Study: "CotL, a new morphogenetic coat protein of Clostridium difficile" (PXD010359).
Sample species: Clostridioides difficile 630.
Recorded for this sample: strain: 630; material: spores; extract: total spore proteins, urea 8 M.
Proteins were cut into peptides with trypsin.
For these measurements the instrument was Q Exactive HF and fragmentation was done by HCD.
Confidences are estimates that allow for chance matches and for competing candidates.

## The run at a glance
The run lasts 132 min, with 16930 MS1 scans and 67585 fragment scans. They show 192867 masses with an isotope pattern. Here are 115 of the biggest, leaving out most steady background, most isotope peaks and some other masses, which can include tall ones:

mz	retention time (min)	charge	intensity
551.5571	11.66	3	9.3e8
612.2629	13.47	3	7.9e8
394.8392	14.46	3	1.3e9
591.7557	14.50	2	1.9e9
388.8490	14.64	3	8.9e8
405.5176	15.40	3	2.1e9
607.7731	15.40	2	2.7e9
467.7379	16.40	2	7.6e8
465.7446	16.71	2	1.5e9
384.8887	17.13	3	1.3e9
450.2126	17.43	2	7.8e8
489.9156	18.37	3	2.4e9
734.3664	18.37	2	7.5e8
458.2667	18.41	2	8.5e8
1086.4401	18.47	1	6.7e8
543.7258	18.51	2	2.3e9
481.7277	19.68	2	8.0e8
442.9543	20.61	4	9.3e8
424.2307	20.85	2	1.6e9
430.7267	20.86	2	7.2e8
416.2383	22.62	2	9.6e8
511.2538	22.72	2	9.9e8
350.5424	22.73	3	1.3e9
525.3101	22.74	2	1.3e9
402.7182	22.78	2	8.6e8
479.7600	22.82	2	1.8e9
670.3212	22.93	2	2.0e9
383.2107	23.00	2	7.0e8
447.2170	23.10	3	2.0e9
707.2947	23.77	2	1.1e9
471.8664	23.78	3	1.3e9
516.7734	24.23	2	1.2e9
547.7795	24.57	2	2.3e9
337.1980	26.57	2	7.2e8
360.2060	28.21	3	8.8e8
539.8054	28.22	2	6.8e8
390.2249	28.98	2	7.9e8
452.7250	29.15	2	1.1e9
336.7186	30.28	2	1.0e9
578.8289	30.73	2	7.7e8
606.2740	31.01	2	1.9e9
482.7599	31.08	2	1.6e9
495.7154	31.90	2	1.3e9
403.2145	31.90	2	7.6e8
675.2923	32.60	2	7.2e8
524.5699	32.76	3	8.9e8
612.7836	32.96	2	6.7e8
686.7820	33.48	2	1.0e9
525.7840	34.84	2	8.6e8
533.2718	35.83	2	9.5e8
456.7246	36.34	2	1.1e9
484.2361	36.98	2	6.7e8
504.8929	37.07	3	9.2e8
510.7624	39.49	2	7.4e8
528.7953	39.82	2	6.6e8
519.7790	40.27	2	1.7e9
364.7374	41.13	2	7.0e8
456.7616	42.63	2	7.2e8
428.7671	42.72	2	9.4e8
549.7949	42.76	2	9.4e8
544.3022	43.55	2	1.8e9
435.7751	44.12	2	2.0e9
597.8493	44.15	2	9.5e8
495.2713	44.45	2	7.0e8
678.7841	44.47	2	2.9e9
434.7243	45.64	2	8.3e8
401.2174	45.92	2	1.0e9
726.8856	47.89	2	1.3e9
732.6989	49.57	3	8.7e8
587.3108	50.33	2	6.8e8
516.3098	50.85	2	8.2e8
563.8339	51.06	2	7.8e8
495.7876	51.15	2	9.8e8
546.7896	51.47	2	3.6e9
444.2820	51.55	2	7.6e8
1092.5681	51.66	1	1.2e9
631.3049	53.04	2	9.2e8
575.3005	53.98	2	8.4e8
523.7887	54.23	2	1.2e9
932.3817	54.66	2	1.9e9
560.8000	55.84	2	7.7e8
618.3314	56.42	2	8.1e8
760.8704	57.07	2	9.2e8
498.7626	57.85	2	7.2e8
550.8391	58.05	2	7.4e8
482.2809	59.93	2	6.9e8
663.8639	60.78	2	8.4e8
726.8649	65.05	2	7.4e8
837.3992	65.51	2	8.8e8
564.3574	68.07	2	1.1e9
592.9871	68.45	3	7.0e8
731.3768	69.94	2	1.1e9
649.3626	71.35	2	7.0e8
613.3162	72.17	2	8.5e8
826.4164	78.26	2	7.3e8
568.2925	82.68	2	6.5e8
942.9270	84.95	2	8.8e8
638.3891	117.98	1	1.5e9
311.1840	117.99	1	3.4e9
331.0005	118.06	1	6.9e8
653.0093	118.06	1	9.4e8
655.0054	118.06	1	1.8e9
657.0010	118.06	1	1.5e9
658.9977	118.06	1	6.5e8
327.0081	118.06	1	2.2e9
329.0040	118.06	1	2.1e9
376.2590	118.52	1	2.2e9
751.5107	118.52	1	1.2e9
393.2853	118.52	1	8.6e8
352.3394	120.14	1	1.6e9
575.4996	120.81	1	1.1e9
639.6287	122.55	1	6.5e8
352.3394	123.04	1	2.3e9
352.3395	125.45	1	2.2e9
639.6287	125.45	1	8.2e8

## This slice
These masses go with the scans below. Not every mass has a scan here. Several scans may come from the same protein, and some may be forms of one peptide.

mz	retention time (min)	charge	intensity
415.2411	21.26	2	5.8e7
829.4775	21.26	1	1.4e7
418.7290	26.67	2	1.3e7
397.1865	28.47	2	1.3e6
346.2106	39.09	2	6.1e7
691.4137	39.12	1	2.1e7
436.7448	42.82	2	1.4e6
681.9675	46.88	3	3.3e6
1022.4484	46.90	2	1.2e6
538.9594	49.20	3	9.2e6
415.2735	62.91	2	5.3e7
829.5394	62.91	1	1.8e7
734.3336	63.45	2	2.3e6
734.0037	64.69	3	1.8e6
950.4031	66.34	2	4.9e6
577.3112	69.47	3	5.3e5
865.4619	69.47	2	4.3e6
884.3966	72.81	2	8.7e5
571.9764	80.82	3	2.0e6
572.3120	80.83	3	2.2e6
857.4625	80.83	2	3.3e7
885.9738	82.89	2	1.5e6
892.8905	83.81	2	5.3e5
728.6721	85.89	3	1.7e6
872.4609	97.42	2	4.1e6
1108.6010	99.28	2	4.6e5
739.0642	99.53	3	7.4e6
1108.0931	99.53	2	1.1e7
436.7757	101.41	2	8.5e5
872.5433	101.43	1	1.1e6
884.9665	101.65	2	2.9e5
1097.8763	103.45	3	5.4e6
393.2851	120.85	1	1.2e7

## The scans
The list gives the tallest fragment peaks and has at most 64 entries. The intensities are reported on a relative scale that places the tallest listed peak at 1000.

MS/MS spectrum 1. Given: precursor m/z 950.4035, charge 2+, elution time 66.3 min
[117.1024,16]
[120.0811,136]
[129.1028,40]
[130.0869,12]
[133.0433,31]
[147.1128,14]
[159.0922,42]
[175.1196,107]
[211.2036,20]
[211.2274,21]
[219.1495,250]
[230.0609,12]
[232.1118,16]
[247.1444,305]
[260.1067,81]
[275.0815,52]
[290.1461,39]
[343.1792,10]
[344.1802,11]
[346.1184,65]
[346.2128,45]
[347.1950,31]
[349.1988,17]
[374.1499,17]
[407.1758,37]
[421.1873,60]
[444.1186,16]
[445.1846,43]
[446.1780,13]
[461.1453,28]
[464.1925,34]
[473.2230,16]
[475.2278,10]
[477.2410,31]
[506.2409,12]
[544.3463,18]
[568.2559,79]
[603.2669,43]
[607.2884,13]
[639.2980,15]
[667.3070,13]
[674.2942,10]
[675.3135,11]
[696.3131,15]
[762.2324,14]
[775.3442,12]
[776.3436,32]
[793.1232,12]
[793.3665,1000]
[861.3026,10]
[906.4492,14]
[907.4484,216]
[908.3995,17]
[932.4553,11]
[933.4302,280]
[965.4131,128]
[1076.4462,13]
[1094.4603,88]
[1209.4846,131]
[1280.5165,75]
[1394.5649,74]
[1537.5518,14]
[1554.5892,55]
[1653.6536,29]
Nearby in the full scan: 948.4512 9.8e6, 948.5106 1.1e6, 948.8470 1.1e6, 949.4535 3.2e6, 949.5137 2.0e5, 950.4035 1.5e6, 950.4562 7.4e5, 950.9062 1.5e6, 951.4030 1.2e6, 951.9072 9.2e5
Identified fragments:
120.08 → immonium F
133.04 → immonium C(cam)
175.12 → y1
219.15 → a2
232.11 → int(VC(cam)-CO)
247.14 → b2
260.11 → int(VC(cam))
275.08 → int(C(cam)N)
290.15 → y2
346.12 → int(C(cam)NA)
346.21 → b3
374.15 → int(VC(cam)N)
407.18 → int(GAFM)
421.19 → y3
445.18 → int(VC(cam)NA)
461.15 → int(C(cam)NAD)
506.24 → b4
568.26 → y4
603.27 → b5-NH3
639.30 → y5
674.29 → b6-NH3
696.31 → y6
776.34 → y7-NH3
793.37 → y7
908.40 → y8
965.41 → y9
1076.45 → y10-H2O
1094.46 → y10
1209.48 → y11
1280.52 → y12
1394.56 → y13
1537.55 → y14-NH3
1554.59 → y14
1653.65 → y15
Best match: FVVC(cam)NADEGDPGAFMDR
Confidence in the match: very strong, 99%
Lower-ranked matches: none

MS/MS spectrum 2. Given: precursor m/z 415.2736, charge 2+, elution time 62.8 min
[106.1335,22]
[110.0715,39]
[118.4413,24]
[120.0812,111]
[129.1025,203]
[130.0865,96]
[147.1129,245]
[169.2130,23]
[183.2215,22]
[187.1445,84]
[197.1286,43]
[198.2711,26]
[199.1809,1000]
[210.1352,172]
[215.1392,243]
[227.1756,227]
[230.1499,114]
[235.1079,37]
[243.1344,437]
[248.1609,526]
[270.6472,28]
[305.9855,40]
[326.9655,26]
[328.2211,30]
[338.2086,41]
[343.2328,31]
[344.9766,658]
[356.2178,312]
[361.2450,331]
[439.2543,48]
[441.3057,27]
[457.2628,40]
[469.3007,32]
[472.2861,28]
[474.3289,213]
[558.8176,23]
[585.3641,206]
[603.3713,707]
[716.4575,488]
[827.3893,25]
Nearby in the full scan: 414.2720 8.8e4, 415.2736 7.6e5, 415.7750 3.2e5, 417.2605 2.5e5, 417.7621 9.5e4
Identified fragments:
129.10 → y1-H2O
130.09 → y1-NH3
147.11 → y1
187.14 → int(LT-CO)
197.13 → int(LT-H2O)
199.18 → a2
215.14 → int(LT)
227.18 → b2
230.15 → y2-H2O
243.13 → int(LE)
248.16 → y2
328.22 → a3
338.21 → b3-H2O
343.23 → y3-H2O
356.22 → b3
361.25 → y3
441.31 → a4
457.26 → int(EILT)
469.30 → b4
474.33 → y4
585.36 → y5-H2O
603.37 → y5
716.46 → y6
Best match: LLEILTK
Confidence in the match: very strong, 99%
Lower-ranked matches: none

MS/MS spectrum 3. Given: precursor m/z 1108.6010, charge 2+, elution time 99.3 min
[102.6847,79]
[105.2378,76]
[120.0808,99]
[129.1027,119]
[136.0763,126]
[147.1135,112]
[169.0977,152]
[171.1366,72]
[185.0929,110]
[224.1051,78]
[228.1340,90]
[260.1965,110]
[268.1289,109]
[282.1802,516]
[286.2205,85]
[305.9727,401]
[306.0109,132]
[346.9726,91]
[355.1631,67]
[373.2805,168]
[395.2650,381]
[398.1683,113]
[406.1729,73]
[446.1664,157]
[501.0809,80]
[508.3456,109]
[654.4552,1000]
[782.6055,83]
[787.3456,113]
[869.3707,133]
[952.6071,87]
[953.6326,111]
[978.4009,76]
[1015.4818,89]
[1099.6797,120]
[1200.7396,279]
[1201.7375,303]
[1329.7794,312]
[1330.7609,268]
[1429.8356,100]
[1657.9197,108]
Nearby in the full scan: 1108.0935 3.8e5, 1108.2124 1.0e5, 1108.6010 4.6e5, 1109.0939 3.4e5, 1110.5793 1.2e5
Identified fragments:
120.08 → immonium F
129.10 → y1-H2O
147.11 → y1
169.10 → int(PA)
185.09 → b2
228.13 → int(LN)
260.20 → y2
268.13 → b3-H2O
282.18 → int(IPA)
373.28 → y3
395.27 → int(IPAI)
446.17 → b4
508.35 → int(PAIIL)
654.46 → y6
787.35 → b7
869.37 → b8-NH3
952.61 → y9
1099.68 → y10
1200.74 → y11
1201.74 → y11 13C
1329.78 → y12
Best match: SPTC(cam)LNNVETFANIPAIILK picked at isotope +1
Confidence in the match: moderate, 80%
Lower-ranked matches: none

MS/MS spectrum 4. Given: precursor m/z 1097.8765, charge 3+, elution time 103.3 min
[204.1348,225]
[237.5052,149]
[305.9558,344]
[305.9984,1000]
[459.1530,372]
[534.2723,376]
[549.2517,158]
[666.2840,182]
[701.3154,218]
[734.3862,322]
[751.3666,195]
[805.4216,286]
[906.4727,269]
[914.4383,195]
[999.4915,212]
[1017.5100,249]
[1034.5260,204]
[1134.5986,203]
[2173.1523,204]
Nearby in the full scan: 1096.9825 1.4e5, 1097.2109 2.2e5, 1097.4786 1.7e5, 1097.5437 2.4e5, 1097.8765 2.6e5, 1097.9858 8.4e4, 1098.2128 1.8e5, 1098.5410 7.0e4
Identified fragments:
204.13 → y2
534.27 → y5
734.39 → y7
805.42 → y8
906.47 → y9
1017.51 → y10-NH3
1034.53 → y10
Best match: ITEGNGTLQDLDDLENLAETIQTASLC(cam)GLGK picked at isotope +2
Confidence in the match: weak, 50%
Lower-ranked matches: ITEGN(deam)GTLQDLDDLENLAETIQTASLC(cam)GLGK picked at isotope +1 [very weak, 5%]

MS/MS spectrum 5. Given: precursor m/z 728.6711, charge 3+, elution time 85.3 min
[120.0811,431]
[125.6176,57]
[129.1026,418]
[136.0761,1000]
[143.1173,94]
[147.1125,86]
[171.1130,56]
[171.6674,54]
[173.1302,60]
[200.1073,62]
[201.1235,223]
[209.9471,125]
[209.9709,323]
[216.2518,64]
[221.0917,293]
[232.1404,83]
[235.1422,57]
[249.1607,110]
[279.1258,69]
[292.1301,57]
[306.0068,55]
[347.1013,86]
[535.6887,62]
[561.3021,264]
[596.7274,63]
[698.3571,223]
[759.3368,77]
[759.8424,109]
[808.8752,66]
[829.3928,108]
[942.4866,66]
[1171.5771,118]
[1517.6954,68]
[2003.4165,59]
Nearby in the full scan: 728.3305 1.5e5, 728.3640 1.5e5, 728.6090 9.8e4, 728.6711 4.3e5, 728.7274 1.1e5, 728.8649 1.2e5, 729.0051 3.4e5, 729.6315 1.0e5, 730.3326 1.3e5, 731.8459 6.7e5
Identified fragments:
120.08 → immonium F
136.08 → immonium Y
173.13 → int(SI-CO)
201.12 → int(SI)
221.09 → b2
232.14 → y2
292.13 → b3
347.10 → int(C(cam)GE)
561.30 → y5
698.36 → y6
759.34 → y14^2+
759.84 → y14^2+ 13C
808.88 → y15^2+
829.39 → y7
942.49 → y8
1171.58 → y11
1517.70 → y14
Best match: YGAGAFVC(cam)GEGTALMHSIEGR picked at isotope +1
Confidence in the match: very strong, 99%
Lower-ranked matches: none

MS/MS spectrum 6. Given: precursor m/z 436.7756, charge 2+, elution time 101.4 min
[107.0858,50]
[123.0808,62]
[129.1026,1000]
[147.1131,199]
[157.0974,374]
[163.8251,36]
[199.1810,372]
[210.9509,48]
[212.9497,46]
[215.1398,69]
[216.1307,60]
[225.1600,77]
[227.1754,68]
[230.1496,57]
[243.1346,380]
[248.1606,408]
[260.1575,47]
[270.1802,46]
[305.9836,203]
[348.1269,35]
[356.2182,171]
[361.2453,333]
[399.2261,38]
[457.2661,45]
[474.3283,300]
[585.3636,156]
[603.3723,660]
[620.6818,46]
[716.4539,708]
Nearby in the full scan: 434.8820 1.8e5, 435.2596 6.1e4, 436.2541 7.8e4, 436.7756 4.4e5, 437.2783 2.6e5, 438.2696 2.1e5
Against scan 2, this peptide measures about 43.00 Da heavier. The peaks in common include that scan's y1, y2, y3, y4, y5 and y6. Moved by the same mass: scan 2's b2 to 270.18, b3 to 399.23.
Identified fragments:
129.10 → a1
147.11 → y1
157.10 → b1
199.18 → int(IL-CO)
215.14 → int(LT)
227.18 → int(IL)
230.15 → y2-H2O
243.13 → int(LE)
248.16 → y2
270.18 → b2
356.22 → int(LEI)
361.25 → y3
399.23 → b3
457.27 → int(EILT)
474.33 → y4
585.36 → y5-H2O
603.37 → y5
716.45 → y6
Best match: (carb)-LLEILTK
Confidence in the match: strong, 85%
Lower-ranked matches: none

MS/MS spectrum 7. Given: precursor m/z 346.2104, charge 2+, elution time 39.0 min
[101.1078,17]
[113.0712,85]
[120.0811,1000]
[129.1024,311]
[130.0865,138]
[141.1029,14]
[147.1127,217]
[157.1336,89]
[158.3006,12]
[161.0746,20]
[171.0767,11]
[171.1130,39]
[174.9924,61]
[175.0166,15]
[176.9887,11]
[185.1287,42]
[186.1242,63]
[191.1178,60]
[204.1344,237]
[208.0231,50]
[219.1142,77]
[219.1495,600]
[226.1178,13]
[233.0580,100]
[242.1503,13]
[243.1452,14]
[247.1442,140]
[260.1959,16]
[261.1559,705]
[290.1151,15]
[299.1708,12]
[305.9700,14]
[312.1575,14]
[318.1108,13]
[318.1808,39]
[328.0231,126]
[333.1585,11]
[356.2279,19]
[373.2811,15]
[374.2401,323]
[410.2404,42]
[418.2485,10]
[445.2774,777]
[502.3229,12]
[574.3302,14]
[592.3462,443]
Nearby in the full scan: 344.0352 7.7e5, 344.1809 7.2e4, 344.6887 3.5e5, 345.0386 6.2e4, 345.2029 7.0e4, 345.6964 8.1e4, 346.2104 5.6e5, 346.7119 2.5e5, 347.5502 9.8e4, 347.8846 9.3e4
Identified fragments:
101.11 → immonium K
120.08 → immonium F
129.10 → y1-H2O
130.09 → y1-NH3
147.11 → y1
157.13 → int(AL-CO)
171.11 → int(LG)
185.13 → int(AL)
186.12 → y2-H2O
191.12 → int(FA-CO)
204.13 → y2
219.11 → int(FA)
219.15 → a2
242.15 → int(ALG)
243.15 → y3-H2O
247.14 → b2
261.16 → y3
299.17 → int(ALGG)
318.18 → b3
356.23 → y4-H2O
374.24 → y4
445.28 → y5
592.35 → y6
Best match: VFALGGK
Confidence in the match: very strong, 99%
Lower-ranked matches: none

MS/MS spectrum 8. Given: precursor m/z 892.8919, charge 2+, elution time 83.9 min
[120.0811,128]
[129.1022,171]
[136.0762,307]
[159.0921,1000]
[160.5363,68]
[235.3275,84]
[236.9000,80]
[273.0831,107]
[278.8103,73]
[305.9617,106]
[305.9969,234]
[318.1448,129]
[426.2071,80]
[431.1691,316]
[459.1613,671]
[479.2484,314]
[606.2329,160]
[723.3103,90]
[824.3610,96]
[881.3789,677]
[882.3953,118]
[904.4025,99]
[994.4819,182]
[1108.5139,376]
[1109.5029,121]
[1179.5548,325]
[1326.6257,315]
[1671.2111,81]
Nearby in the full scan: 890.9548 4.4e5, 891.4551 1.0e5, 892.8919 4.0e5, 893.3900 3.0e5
Identified fragments:
120.08 → immonium F
129.10 → y1-H2O
159.09 → immonium W
273.08 → b3
431.17 → a4
459.16 → b4
479.25 → y5
606.23 → b5
723.31 → y7
824.36 → y8
881.38 → y9
904.40 → b8
994.48 → y10
1108.51 → y11
1179.55 → y12
1326.63 → y13
Best match: (carb)-GGDWFANLGTEDSSGTK
Confidence in the match: strong, 85%
Lower-ranked matches: none

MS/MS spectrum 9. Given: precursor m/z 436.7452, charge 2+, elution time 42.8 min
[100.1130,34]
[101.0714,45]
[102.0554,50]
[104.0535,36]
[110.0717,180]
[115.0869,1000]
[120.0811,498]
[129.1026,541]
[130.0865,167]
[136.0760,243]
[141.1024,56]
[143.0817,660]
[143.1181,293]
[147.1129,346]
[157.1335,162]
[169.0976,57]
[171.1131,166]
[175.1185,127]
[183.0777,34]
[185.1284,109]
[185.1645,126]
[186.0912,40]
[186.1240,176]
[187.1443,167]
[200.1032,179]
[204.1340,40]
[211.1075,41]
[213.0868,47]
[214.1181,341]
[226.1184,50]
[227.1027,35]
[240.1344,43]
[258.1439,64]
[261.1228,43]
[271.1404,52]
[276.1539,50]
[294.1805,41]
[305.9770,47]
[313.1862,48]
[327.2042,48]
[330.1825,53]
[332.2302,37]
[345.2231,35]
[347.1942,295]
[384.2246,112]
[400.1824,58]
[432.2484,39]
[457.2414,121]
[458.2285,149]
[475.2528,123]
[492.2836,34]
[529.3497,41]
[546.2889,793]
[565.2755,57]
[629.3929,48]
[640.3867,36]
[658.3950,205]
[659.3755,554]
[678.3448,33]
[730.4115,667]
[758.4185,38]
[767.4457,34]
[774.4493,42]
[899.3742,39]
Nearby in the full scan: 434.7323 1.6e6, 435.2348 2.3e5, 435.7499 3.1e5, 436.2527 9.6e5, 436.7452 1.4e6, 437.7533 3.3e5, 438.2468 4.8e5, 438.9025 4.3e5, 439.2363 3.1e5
Identified fragments:
101.07 → immonium Q
102.06 → immonium E
115.09 → a1
129.10 → y1-H2O
130.09 → y1-NH3
143.08 → b1
147.11 → y1
157.13 → int(AI-CO)
185.13 → int(AI)
186.12 → a2
200.10 → int(AQ)
214.12 → b2
258.14 → y2-H2O
271.14 → int(AQA)
276.15 → y2
313.19 → int(IAQ)
327.20 → b3
347.19 → y3
384.22 → int(AIAQ)
400.18 → int(AQAE)
457.24 → y4-H2O
458.23 → y4-NH3
475.25 → y4
546.29 → y5
659.38 → y6
730.41 → y7
Best match: (carb)-VAIAQAEK
Confidence in the match: strong, 90%
Lower-ranked matches: none

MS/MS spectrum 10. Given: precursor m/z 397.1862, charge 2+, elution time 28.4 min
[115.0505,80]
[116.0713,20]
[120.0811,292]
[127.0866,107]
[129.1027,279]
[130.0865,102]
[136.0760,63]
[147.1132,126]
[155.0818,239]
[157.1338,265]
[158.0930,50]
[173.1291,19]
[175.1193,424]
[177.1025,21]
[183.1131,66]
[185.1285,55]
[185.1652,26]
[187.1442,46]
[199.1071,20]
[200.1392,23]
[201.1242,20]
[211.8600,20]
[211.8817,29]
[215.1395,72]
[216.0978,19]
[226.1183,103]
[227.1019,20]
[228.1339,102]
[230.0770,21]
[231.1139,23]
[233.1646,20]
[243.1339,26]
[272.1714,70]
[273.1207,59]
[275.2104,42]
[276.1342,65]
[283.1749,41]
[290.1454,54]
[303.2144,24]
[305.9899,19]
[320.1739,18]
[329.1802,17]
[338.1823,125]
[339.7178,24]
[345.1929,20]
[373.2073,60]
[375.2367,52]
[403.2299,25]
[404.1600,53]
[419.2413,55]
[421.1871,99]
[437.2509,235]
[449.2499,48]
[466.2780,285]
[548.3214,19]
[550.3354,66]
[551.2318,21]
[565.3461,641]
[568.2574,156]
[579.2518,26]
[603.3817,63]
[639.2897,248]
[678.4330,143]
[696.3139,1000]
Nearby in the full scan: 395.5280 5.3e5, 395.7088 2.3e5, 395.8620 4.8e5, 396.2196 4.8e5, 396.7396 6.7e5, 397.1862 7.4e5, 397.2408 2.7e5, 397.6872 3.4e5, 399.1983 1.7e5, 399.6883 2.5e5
Against scan 1, the neutral mass is about 1106.43 Da lighter. The peaks in common include that scan's y1, y2, y3, y4, y5 and y6.
Identified fragments:
120.08 → immonium F
127.09 → a2
155.08 → b2
158.09 → y1-NH3
175.12 → y1
226.12 → b3
273.12 → y2-NH3
276.13 → int(GAF)
290.15 → y2
404.16 → y3-NH3
421.19 → y3
551.23 → y4-NH3
568.26 → y4
639.29 → y5
696.31 → y6
Best match: PGAFMDR
Confidence in the match: very strong, 99%
Lower-ranked matches: none

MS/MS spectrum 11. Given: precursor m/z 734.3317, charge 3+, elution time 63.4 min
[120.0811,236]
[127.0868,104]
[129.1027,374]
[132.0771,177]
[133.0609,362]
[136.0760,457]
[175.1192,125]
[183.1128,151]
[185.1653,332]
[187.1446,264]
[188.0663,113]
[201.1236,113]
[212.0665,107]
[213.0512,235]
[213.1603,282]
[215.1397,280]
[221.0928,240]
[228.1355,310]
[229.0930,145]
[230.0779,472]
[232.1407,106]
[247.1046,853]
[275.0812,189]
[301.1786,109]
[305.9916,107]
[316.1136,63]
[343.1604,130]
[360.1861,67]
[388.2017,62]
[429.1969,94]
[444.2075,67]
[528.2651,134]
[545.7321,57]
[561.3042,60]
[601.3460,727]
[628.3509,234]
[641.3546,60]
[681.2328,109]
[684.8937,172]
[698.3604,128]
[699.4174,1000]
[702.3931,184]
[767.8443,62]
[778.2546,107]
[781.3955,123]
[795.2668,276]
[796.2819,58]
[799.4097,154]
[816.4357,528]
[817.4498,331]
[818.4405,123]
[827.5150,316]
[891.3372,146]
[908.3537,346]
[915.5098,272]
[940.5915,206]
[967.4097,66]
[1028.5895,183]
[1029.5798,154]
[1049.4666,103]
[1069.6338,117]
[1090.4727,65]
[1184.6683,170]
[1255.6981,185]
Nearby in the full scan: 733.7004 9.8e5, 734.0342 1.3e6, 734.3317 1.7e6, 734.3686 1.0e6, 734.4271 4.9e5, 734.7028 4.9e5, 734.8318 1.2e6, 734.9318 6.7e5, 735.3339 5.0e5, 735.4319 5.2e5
Identified fragments:
120.08 → immonium F
136.08 → immonium Y
175.12 → y1
221.09 → b2
232.14 → y2
561.30 → y5
698.36 → y6
781.40 → y7-CH4SO
Best match: YGAGAFVC(cam)GEGTALM(ox)HSIEGR picked at isotope +2
Confidence in the match: weak, 45%
Lower-ranked matches: none

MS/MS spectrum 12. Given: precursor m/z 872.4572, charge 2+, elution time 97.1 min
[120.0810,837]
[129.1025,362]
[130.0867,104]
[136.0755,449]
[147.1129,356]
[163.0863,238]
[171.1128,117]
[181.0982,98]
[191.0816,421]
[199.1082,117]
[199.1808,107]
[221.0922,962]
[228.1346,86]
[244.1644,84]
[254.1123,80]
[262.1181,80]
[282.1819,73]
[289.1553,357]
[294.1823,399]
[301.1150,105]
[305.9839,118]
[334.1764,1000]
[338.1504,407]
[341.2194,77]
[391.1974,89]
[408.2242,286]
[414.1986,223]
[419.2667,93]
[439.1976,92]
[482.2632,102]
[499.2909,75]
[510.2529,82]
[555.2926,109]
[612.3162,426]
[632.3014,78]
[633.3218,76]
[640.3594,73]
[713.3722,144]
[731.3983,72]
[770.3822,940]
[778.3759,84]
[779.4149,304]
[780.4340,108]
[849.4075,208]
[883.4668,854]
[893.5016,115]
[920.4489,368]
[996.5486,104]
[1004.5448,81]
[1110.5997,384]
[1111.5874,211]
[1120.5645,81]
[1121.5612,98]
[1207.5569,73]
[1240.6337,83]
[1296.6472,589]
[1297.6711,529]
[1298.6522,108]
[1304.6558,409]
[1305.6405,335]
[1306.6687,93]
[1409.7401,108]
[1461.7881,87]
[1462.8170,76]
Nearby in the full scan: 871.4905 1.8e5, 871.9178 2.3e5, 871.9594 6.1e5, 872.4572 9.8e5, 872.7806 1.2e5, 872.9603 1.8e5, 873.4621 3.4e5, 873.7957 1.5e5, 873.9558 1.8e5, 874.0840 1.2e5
Identified fragments:
120.08 → immonium F
129.10 → y1-H2O
130.09 → y1-NH3
136.08 → immonium Y
147.11 → y1
171.11 → int(GL)
221.09 → b2
228.13 → int(NI)
262.12 → int(FN)
294.18 → y2
301.12 → int(GEN)
334.18 → b3
341.22 → int(NIL)
391.20 → y3-NH3
408.22 → y3
414.20 → int(LGEN)
555.29 → y4
612.32 → y5
633.32 → b6
770.38 → y7
883.47 → y8
996.55 → y9
1110.60 → y10
1296.65 → y12
1409.74 → y13
Best match: YGLLGENILGTGFNFK picked at isotope +1
Confidence in the match: very strong, 99%
Lower-ranked matches: none

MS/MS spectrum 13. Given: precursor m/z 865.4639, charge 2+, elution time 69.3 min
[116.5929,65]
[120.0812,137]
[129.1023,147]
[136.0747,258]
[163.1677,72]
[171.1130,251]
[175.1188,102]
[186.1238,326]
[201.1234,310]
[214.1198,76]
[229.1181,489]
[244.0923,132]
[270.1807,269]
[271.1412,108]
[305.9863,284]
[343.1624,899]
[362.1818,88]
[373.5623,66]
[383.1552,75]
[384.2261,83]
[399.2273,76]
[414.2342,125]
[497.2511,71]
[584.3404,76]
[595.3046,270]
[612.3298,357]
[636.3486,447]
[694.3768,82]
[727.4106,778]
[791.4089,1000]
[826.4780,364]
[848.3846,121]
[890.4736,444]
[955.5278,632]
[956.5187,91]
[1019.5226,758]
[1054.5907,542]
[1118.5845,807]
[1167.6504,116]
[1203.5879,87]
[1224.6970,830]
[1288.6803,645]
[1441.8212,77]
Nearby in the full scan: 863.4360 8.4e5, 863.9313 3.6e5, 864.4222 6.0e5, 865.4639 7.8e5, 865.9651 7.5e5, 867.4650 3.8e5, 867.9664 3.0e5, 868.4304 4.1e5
Identified fragments:
171.11 → int(GL)
175.12 → y1
186.12 → int(NV-CO)
201.12 → a2
214.12 → int(NV)
229.12 → b2
244.09 → int(EN)
270.18 → int(VGL)
271.14 → int(NVG)
343.16 → b3
384.23 → int(NVGL)
584.34 → a6
595.30 → b6-NH3
612.33 → b6
636.35 → y12-NH3^2+
694.38 → y13^2+
727.41 → y7-CH4SO
791.41 → y7
826.48 → y8-CH4SO
890.47 → y8
1019.52 → y9
1054.59 → y10-CH4SO
1118.58 → y10
1224.70 → y12-CH4SO
1288.68 → y12
Best match: VENVGLVEVPM(ox)GTTLR
Confidence in the match: very strong, 99%
Lower-ranked matches: none

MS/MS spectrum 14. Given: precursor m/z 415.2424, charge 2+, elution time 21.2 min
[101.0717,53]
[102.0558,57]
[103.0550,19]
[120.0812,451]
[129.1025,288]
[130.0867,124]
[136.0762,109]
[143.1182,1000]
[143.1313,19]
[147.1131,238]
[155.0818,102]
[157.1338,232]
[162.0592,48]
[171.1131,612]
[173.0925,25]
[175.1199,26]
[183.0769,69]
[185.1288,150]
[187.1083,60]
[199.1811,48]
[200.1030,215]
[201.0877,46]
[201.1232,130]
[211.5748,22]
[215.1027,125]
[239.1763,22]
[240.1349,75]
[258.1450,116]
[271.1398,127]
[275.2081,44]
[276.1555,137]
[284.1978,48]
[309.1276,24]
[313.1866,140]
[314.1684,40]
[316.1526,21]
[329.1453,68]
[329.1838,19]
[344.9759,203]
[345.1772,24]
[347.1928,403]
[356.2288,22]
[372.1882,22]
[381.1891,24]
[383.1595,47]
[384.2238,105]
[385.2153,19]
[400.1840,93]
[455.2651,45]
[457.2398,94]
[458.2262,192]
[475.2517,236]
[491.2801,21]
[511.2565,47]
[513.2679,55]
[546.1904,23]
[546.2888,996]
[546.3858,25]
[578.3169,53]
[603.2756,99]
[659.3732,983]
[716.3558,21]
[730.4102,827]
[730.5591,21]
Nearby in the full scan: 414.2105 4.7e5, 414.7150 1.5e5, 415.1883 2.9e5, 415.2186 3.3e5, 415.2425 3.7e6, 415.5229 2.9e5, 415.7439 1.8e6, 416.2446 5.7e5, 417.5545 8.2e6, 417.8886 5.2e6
Relative to scan 9, this peptide measures about 43.01 Da lighter. The peaks in common include scan 9's y1, y2, y3, y4, y5, y6 and y7. Moved by the same mass: that scan's b2 to 171.11, b3 to 284.20.
Identified fragments:
101.07 → immonium Q
102.06 → immonium E
129.10 → y1-H2O
130.09 → y1-NH3
143.12 → a2
147.11 → y1
157.13 → int(AI-CO)
171.11 → b2
173.09 → int(AE-CO)
183.08 → int(AE-H2O)
185.13 → int(AI)
200.10 → int(AQ)
201.09 → int(AE)
258.15 → y2-H2O
271.14 → int(AQA)
276.16 → y2
284.20 → b3
313.19 → int(IAQ)
329.15 → int(QAE)
329.18 → y3-H2O
347.19 → y3
384.22 → int(AIAQ)
400.18 → int(AQAE)
457.24 → y4-H2O
458.23 → y4-NH3
475.25 → y4
546.29 → y5
659.37 → y6
730.41 → y7
Best match: VAIAQAEK
Confidence in the match: very strong, 99%
Lower-ranked matches: none

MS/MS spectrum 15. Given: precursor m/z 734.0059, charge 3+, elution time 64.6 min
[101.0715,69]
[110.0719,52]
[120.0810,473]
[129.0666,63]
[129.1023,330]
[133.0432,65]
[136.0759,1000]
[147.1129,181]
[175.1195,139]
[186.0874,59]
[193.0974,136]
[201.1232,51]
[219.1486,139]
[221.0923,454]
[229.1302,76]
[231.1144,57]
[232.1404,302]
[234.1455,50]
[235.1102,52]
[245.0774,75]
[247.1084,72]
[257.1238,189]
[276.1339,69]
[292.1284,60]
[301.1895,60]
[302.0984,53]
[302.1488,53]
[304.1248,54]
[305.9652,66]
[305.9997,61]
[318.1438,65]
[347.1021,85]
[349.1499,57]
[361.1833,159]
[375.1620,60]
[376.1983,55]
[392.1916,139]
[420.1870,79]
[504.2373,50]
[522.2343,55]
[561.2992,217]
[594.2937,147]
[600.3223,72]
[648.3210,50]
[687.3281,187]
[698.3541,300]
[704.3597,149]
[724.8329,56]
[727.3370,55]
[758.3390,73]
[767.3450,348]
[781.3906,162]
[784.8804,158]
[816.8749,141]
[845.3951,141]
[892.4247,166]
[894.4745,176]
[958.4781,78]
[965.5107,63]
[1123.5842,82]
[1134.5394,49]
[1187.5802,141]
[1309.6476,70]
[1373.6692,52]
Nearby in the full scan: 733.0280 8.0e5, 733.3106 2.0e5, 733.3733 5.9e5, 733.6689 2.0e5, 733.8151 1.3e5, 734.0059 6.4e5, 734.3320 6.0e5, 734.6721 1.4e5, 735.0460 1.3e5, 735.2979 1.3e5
Identified fragments:
101.07 → int(GA-CO)
110.07 → immonium H
120.08 → immonium F
129.07 → int(GA)
133.04 → immonium C(cam)
136.08 → immonium Y
175.12 → y1
186.09 → int(GAG)
193.10 → a2
201.12 → int(SI)
221.09 → b2
232.14 → y2
257.12 → int(GAGA)
276.13 → int(GAF)
292.13 → b3
347.10 → int(C(cam)GE)
349.15 → b4
361.18 → y3
392.19 → a5
420.19 → b5
561.30 → y5
594.29 → y11^2+
648.32 → b7-H2O
687.33 → y13^2+
698.35 → y6
758.34 → y14-H2O^2+
767.35 → y14^2+
781.39 → y7-CH4SO
784.88 → y15-CH4SO^2+
816.87 → y15^2+
845.40 → y7
894.47 → y8-CH4SO
958.48 → y8
965.51 → y9-CH4SO
1123.58 → y11-CH4SO
1187.58 → y11
1309.65 → y13-CH4SO
Best match: YGAGAFVC(cam)GEGTALM(ox)HSIEGR picked at isotope +1
Confidence in the match: very strong, 99%
Lower-ranked matches: none

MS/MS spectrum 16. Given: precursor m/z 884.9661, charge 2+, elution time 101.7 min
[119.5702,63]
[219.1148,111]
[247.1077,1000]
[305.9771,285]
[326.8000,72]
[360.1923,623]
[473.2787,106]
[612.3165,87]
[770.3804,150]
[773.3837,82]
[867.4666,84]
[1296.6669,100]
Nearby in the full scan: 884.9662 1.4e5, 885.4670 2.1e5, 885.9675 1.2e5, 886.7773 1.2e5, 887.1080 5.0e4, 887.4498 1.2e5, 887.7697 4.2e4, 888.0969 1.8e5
Identified fragments:
219.11 → a2
247.11 → b2
360.19 → b3
473.28 → b4
612.32 → y5
770.38 → y7
773.38 → b7
1296.67 → y12
Best match: (+26)-YGLLGENILGTGFNFK
Confidence in the match: weak, 40%
Lower-ranked matches: none

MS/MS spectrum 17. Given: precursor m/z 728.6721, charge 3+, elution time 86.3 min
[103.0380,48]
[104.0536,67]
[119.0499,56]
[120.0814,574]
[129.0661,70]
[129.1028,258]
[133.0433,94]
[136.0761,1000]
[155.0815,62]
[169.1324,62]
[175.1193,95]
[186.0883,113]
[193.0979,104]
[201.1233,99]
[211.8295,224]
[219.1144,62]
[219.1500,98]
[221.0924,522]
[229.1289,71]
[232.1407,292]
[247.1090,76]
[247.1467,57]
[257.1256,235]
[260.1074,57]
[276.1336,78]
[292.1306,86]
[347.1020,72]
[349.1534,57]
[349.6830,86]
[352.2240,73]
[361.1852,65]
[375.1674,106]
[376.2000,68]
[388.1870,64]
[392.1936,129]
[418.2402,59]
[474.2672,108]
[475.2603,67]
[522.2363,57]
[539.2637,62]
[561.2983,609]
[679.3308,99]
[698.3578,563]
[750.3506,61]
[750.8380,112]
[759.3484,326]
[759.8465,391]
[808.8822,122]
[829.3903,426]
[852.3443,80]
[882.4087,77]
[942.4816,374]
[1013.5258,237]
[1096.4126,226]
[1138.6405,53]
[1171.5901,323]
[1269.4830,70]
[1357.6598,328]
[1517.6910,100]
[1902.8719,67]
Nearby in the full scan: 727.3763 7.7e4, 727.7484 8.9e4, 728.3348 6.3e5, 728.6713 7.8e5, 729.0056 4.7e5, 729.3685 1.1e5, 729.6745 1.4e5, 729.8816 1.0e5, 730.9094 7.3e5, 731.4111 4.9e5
Identified fragments:
104.05 → immonium M
120.08 → immonium F
129.07 → int(GA)
133.04 → immonium C(cam)
136.08 → immonium Y
175.12 → y1
186.09 → int(GAG)
193.10 → a2
201.12 → int(SI)
219.11 → int(AF)
219.15 → int(FV-CO)
221.09 → b2
232.14 → y2
247.15 → int(FV)
257.13 → int(GAGA)
260.11 → int(VC(cam))
276.13 → int(GAF)
292.13 → b3
347.10 → int(C(cam)GE)
349.15 → b4
349.68 → y6^2+
361.19 → y3
474.27 → y4
561.30 → y5
679.33 → y13^2+
698.36 → y6
750.35 → y14-H2O^2+
750.84 → y14-NH3^2+
759.35 → y14^2+
759.85 → y14^2+ 13C
808.88 → y15^2+
829.39 → y7
882.41 → y16^2+
942.48 → y8
1013.53 → y9
1171.59 → y11
1357.66 → y13
1517.69 → y14
Best match: YGAGAFVC(cam)GEGTALMHSIEGR picked at isotope +1
Confidence in the match: very strong, 99%
Lower-ranked matches: none

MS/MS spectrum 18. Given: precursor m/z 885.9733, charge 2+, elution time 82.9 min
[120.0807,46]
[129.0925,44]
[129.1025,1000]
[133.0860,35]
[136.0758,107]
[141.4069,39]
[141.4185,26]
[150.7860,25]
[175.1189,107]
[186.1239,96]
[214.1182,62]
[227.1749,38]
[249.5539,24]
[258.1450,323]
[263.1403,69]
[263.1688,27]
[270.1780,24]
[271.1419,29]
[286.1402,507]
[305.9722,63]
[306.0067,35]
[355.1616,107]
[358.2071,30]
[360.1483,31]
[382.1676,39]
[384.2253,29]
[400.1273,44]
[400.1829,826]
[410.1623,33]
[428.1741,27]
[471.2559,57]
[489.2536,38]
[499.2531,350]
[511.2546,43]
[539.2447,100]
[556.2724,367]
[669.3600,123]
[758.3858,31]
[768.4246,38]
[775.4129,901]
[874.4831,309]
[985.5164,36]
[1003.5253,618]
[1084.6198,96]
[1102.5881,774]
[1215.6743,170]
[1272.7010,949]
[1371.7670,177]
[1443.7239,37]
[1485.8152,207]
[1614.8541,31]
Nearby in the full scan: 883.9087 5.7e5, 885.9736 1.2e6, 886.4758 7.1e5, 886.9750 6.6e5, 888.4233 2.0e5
Identified fragments:
129.10 → a1
175.12 → y1
186.12 → int(NV-CO)
214.12 → int(NV)
258.15 → a2
271.14 → int(NVG)
286.14 → b2
384.23 → int(NVGL)
400.18 → b3
471.26 → a4
499.25 → b4
539.24 → b5-NH3
556.27 → b5
669.36 → b6
758.39 → y7-NH3
768.42 → b7
775.41 → y7
874.48 → y8
985.52 → y9-H2O
1003.53 → y9
1102.59 → y10
1215.67 → y11
1272.70 → y12
1371.77 → y13
1485.82 → y14
1614.85 → y15
Best match: (cam)-VENVGLVEVPMGTTLR
Confidence in the match: strong, 85%
Lower-ranked matches: none

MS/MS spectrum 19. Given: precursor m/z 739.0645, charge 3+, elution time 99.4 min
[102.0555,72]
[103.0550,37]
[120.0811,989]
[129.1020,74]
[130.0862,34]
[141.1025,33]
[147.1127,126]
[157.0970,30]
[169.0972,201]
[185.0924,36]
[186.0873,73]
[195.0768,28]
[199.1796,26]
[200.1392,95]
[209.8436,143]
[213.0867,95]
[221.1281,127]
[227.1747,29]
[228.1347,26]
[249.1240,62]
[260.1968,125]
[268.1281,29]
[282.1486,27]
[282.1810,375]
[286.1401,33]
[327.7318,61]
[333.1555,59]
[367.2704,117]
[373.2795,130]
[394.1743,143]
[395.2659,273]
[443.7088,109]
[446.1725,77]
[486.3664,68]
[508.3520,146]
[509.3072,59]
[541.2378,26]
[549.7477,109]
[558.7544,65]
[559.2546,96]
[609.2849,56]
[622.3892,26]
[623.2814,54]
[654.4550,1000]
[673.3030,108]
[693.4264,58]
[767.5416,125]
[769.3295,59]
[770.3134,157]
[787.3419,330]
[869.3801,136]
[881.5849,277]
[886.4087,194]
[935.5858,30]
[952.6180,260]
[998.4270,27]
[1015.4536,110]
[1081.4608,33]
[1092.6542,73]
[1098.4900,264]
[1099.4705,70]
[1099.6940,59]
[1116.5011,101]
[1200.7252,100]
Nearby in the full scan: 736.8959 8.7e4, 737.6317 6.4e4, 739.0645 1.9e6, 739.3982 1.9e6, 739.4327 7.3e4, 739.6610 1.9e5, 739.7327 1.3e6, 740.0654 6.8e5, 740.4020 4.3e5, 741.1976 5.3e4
Identified fragments:
102.06 → immonium E
120.08 → immonium F
129.10 → y1-H2O
130.09 → y1-NH3
141.10 → int(PA-CO)
147.11 → y1
157.10 → a2
169.10 → int(PA)
185.09 → b2
186.09 → int(AN)
199.18 → int(II-CO)
200.14 → int(LN-CO)
221.13 → int(TF-CO)
227.17 → int(II)
228.13 → int(LN)
249.12 → int(TF)
260.20 → y2
268.13 → b3-H2O
282.18 → int(IPA)
286.14 → b3
327.73 → y6^2+
333.16 → int(FAN)
373.28 → y3
395.27 → int(IPAI)
446.17 → b4
486.37 → y4
508.35 → int(PAIIL)
559.25 → b5
654.46 → y6
673.30 → b6
767.54 → y7
769.33 → b7-H2O
770.31 → b7-NH3
787.34 → b7
869.38 → b8-NH3
881.58 → y8
886.41 → b8
935.59 → y9-NH3
952.62 → y9
998.43 → b9-NH3
1015.45 → b9
1098.49 → b10-H2O
1099.47 → b10-NH3
1099.69 → y10
1116.50 → b10
1200.73 → y11
Best match: SPTC(cam)LNNVETFANIPAIILK
Confidence in the match: very strong, 98%
Lower-ranked matches: none

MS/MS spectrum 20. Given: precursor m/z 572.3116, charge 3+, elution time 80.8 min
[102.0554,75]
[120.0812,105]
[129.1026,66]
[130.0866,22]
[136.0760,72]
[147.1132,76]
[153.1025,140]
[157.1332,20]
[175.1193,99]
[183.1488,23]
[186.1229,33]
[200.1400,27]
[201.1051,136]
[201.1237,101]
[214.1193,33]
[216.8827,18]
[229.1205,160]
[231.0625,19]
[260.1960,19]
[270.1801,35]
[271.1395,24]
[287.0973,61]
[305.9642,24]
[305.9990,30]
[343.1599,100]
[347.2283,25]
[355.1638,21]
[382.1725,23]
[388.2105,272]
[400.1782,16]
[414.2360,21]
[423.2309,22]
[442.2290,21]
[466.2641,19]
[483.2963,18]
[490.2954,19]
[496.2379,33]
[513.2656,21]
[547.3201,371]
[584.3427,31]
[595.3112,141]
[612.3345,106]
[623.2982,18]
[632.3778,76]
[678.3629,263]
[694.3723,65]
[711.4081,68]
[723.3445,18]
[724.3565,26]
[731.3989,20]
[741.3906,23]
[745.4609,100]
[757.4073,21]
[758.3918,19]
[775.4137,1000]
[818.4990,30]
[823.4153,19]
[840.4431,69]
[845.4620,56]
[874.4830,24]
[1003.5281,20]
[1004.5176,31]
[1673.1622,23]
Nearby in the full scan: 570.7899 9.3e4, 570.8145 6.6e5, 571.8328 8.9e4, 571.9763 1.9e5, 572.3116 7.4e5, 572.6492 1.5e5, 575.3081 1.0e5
Identified fragments:
102.06 → immonium E
175.12 → y1
186.12 → y3-H2O^2+
201.12 → a2
214.12 → int(NV)
229.12 → b2
270.18 → int(VGL)
271.14 → int(NVG)
343.16 → b3
388.21 → y7^2+
414.24 → a4
442.23 → b4
490.30 → y4
547.32 → y5
584.34 → a6
595.31 → b6-NH3
612.33 → b6
678.36 → y6
694.37 → b7-NH3
711.41 → b7
757.41 → y7-H2O
758.39 → y7-NH3
775.41 → y7
823.42 → b8-NH3
840.44 → b8
874.48 → y8
1003.53 → y9
Best match: VENVGLVEVPMGTTLR picked at isotope +1
Confidence in the match: very strong, 99%
Lower-ranked matches: none

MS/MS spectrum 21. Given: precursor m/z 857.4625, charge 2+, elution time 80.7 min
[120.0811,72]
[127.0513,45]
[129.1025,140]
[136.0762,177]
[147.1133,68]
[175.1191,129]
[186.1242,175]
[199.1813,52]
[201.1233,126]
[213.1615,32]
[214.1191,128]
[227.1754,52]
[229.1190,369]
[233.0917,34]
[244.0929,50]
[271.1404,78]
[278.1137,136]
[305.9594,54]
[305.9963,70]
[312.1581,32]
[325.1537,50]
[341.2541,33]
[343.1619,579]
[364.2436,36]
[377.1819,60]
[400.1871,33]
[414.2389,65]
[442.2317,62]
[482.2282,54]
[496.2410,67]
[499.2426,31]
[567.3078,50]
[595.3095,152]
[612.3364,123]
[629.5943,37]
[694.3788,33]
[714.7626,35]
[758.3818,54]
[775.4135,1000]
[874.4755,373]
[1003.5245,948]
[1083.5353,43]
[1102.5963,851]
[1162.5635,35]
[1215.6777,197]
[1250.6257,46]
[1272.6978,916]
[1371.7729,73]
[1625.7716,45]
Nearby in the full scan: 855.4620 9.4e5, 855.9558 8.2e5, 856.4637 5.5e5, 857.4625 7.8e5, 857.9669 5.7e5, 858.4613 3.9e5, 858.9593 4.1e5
Compared with scan 18, the neutral mass is about 57.02 Da lighter. Shared peaks include that scan's y1, y7, y8, y9, y10, y11, y12 and y13. Shifted by that mass: scan 18's b2 to 229.12, b3 to 343.16, b4 to 442.23, b6 to 612.34.
Identified fragments:
175.12 → y1
186.12 → int(NV-CO)
201.12 → a2
213.16 → int(LV)
214.12 → int(NV)
229.12 → b2
244.09 → int(EN)
271.14 → int(NVG)
325.15 → b3-H2O
343.16 → b3
442.23 → b4
482.23 → b5-NH3
595.31 → b6-NH3
612.34 → b6
694.38 → b7-NH3
758.38 → y7-NH3
775.41 → y7
874.48 → y8
1003.52 → y9
1102.60 → y10
1215.68 → y11
1272.70 → y12
1371.77 → y13
Best match: VENVGLVEVPMGTTLR
Confidence in the match: very strong, 99%
Lower-ranked matches: none

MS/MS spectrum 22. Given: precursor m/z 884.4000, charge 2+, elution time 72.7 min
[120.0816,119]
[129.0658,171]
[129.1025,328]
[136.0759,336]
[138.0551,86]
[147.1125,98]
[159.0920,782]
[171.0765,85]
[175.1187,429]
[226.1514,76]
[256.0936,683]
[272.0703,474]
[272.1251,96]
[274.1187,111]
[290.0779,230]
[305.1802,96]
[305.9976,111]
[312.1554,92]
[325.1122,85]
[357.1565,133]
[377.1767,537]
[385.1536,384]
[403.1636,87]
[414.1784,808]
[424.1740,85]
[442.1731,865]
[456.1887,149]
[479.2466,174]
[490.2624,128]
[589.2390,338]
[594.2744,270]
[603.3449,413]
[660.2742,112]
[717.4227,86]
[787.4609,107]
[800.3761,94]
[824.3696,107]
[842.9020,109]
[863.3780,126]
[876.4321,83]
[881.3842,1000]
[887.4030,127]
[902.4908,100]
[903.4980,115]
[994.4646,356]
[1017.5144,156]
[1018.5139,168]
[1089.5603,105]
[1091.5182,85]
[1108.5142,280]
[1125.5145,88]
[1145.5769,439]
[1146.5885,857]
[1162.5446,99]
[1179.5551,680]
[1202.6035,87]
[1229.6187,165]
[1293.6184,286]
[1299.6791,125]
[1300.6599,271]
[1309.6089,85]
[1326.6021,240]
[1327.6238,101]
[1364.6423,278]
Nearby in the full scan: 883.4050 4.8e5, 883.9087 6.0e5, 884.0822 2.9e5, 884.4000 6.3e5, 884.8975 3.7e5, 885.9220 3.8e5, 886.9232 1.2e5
Compared with scan 8, this peptide measures about 16.98 Da lighter. The peaks in common include scan 8's y5, y8, y9, y10, y11, y12 and y13. Moved by the same mass: scan 8's b3 to 256.09, b4 to 442.17, b5 to 589.24, b8 to 887.40.
Identified fragments:
120.08 → immonium F
129.10 → y1-H2O
147.11 → y1
159.09 → immonium W
256.09 → b3
305.18 → y3
414.18 → a4
442.17 → b4
479.25 → y5
589.24 → b5
594.27 → y6
660.27 → b6
824.37 → y8
863.38 → y9-H2O
881.38 → y9
887.40 → b8
994.46 → y10
1108.51 → y11
1179.56 → y12
1309.61 → y13-NH3
1326.60 → y13
Best match: (+26)-GGDWFANLGTEDSSGTK
Confidence in the match: strong, 85%
Lower-ranked matches: none

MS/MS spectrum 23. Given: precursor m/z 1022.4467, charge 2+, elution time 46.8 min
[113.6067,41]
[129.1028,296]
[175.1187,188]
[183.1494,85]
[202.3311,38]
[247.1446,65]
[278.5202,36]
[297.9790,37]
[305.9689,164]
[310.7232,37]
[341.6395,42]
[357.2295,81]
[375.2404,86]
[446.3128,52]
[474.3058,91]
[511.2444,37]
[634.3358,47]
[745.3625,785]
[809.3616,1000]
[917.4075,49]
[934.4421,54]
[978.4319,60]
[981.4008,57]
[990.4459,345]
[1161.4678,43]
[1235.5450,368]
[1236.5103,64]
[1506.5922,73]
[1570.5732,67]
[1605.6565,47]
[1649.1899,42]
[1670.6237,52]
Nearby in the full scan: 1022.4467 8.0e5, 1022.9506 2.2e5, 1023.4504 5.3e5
Identified fragments:
175.12 → y1
247.14 → int(FV)
357.23 → b3-H2O
375.24 → b3
446.31 → a4
474.31 → b4
634.34 → b5
745.36 → y7-CH4SO
809.36 → y7
917.41 → b8-NH3
934.44 → b8
981.40 → y9
990.45 → p-CH4SO^2+
1235.55 → b11
1506.59 → y14-CH4SO
1570.57 → y14
1605.66 → y15-CH4SO
Best match: KFVVC(cam)NADEGDPGAFM(ox)DR
Confidence in the match: strong, 90%
Lower-ranked matches: none

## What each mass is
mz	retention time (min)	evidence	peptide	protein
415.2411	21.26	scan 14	VAIAQAEK	Iron-only hydrogenase,electron-transferring subunit HymB-like (Q180Q4)
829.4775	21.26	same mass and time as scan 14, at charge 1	VAIAQAEK	Iron-only hydrogenase,electron-transferring subunit HymB-like (Q180Q4)
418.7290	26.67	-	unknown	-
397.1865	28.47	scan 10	PGAFMDR	Iron-only hydrogenase,electron-transferring subunit HymB-like (Q180Q4)
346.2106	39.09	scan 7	VFALGGK	Iron-only hydrogenase,electron-transferring subunit HymB-like (Q180Q4)
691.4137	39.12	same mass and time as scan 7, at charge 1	VFALGGK	Iron-only hydrogenase,electron-transferring subunit HymB-like (Q180Q4)
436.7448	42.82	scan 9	(carb)-VAIAQAEK	Iron-only hydrogenase,electron-transferring subunit HymB-like (Q180Q4)
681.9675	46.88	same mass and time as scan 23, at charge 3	KFVVC(cam)NADEGDPGAFM(ox)DR	Iron-only hydrogenase,electron-transferring subunit HymB-like (Q180Q4)
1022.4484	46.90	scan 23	KFVVC(cam)NADEGDPGAFM(ox)DR	Iron-only hydrogenase,electron-transferring subunit HymB-like (Q180Q4)
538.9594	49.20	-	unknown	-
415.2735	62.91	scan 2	LLEILTK	Iron-only hydrogenase,electron-transferring subunit HymB-like (Q180Q4)
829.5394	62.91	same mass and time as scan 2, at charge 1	LLEILTK	Iron-only hydrogenase,electron-transferring subunit HymB-like (Q180Q4)
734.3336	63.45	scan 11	YGAGAFVC(cam)GEGTALM(ox)HSIEGR picked at isotope +2 (only a guess)	Iron-only hydrogenase,electron-transferring subunit HymB-like (Q180Q4), if the peptide is right
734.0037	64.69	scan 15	YGAGAFVC(cam)GEGTALM(ox)HSIEGR picked at isotope +1	Iron-only hydrogenase,electron-transferring subunit HymB-like (Q180Q4)
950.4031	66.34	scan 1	FVVC(cam)NADEGDPGAFMDR	Iron-only hydrogenase,electron-transferring subunit HymB-like (Q180Q4)
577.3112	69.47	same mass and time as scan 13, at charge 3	VENVGLVEVPM(ox)GTTLR	Iron-only hydrogenase,electron-transferring subunit HymB-like (Q180Q4)
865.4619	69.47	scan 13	VENVGLVEVPM(ox)GTTLR	Iron-only hydrogenase,electron-transferring subunit HymB-like (Q180Q4)
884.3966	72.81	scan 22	(+26)-GGDWFANLGTEDSSGTK	Iron-only hydrogenase,electron-transferring subunit HymB-like (Q180Q4)
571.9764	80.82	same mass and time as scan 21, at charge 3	VENVGLVEVPMGTTLR	Iron-only hydrogenase,electron-transferring subunit HymB-like (Q180Q4)
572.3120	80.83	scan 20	VENVGLVEVPMGTTLR picked at isotope +1	Iron-only hydrogenase,electron-transferring subunit HymB-like (Q180Q4)
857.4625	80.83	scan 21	VENVGLVEVPMGTTLR	Iron-only hydrogenase,electron-transferring subunit HymB-like (Q180Q4)
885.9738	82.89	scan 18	(cam)-VENVGLVEVPMGTTLR	Iron-only hydrogenase,electron-transferring subunit HymB-like (Q180Q4)
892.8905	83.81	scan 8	(carb)-GGDWFANLGTEDSSGTK	Iron-only hydrogenase,electron-transferring subunit HymB-like (Q180Q4)
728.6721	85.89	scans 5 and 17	YGAGAFVC(cam)GEGTALMHSIEGR picked at isotope +1	Iron-only hydrogenase,electron-transferring subunit HymB-like (Q180Q4)
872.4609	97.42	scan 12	YGLLGENILGTGFNFK picked at isotope +1	Iron-only hydrogenase,electron-transferring subunit HymB-like (Q180Q4)
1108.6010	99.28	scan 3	SPTC(cam)LNNVETFANIPAIILK picked at isotope +1 (uncertain)	Iron-only hydrogenase,electron-transferring subunit HymB-like (Q180Q4), if the peptide is right
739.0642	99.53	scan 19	SPTC(cam)LNNVETFANIPAIILK	Iron-only hydrogenase,electron-transferring subunit HymB-like (Q180Q4)
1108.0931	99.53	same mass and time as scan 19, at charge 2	SPTC(cam)LNNVETFANIPAIILK	Iron-only hydrogenase,electron-transferring subunit HymB-like (Q180Q4)
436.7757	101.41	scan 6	(carb)-LLEILTK	Iron-only hydrogenase,electron-transferring subunit HymB-like (Q180Q4)
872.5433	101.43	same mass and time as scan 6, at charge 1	(carb)-LLEILTK	Iron-only hydrogenase,electron-transferring subunit HymB-like (Q180Q4)
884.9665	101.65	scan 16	(+26)-YGLLGENILGTGFNFK (only a guess)	Iron-only hydrogenase,electron-transferring subunit HymB-like (Q180Q4), if the peptide is right
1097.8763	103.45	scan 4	ITEGNGTLQDLDDLENLAETIQTASLC(cam)GLGK picked at isotope +2 (uncertain)	Iron-only hydrogenase,electron-transferring subunit HymB-like (Q180Q4), if the peptide is right
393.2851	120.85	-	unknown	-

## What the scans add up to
- Scans 1, 2, 5, 6, 7, 8, 9, 10, 12, 13, 14, 15, 17, 18, 19, 20, 21, 22 and 23: 11 peptides of Iron-only hydrogenase,electron-transferring subunit HymB-like (CD630_34060, Q180Q4). These scans cover residues 221-238, 281-304, 309-329, 348-407 and 500-506 of its 628 residues. Scans 3, 4, 11 and 16 may belong here too.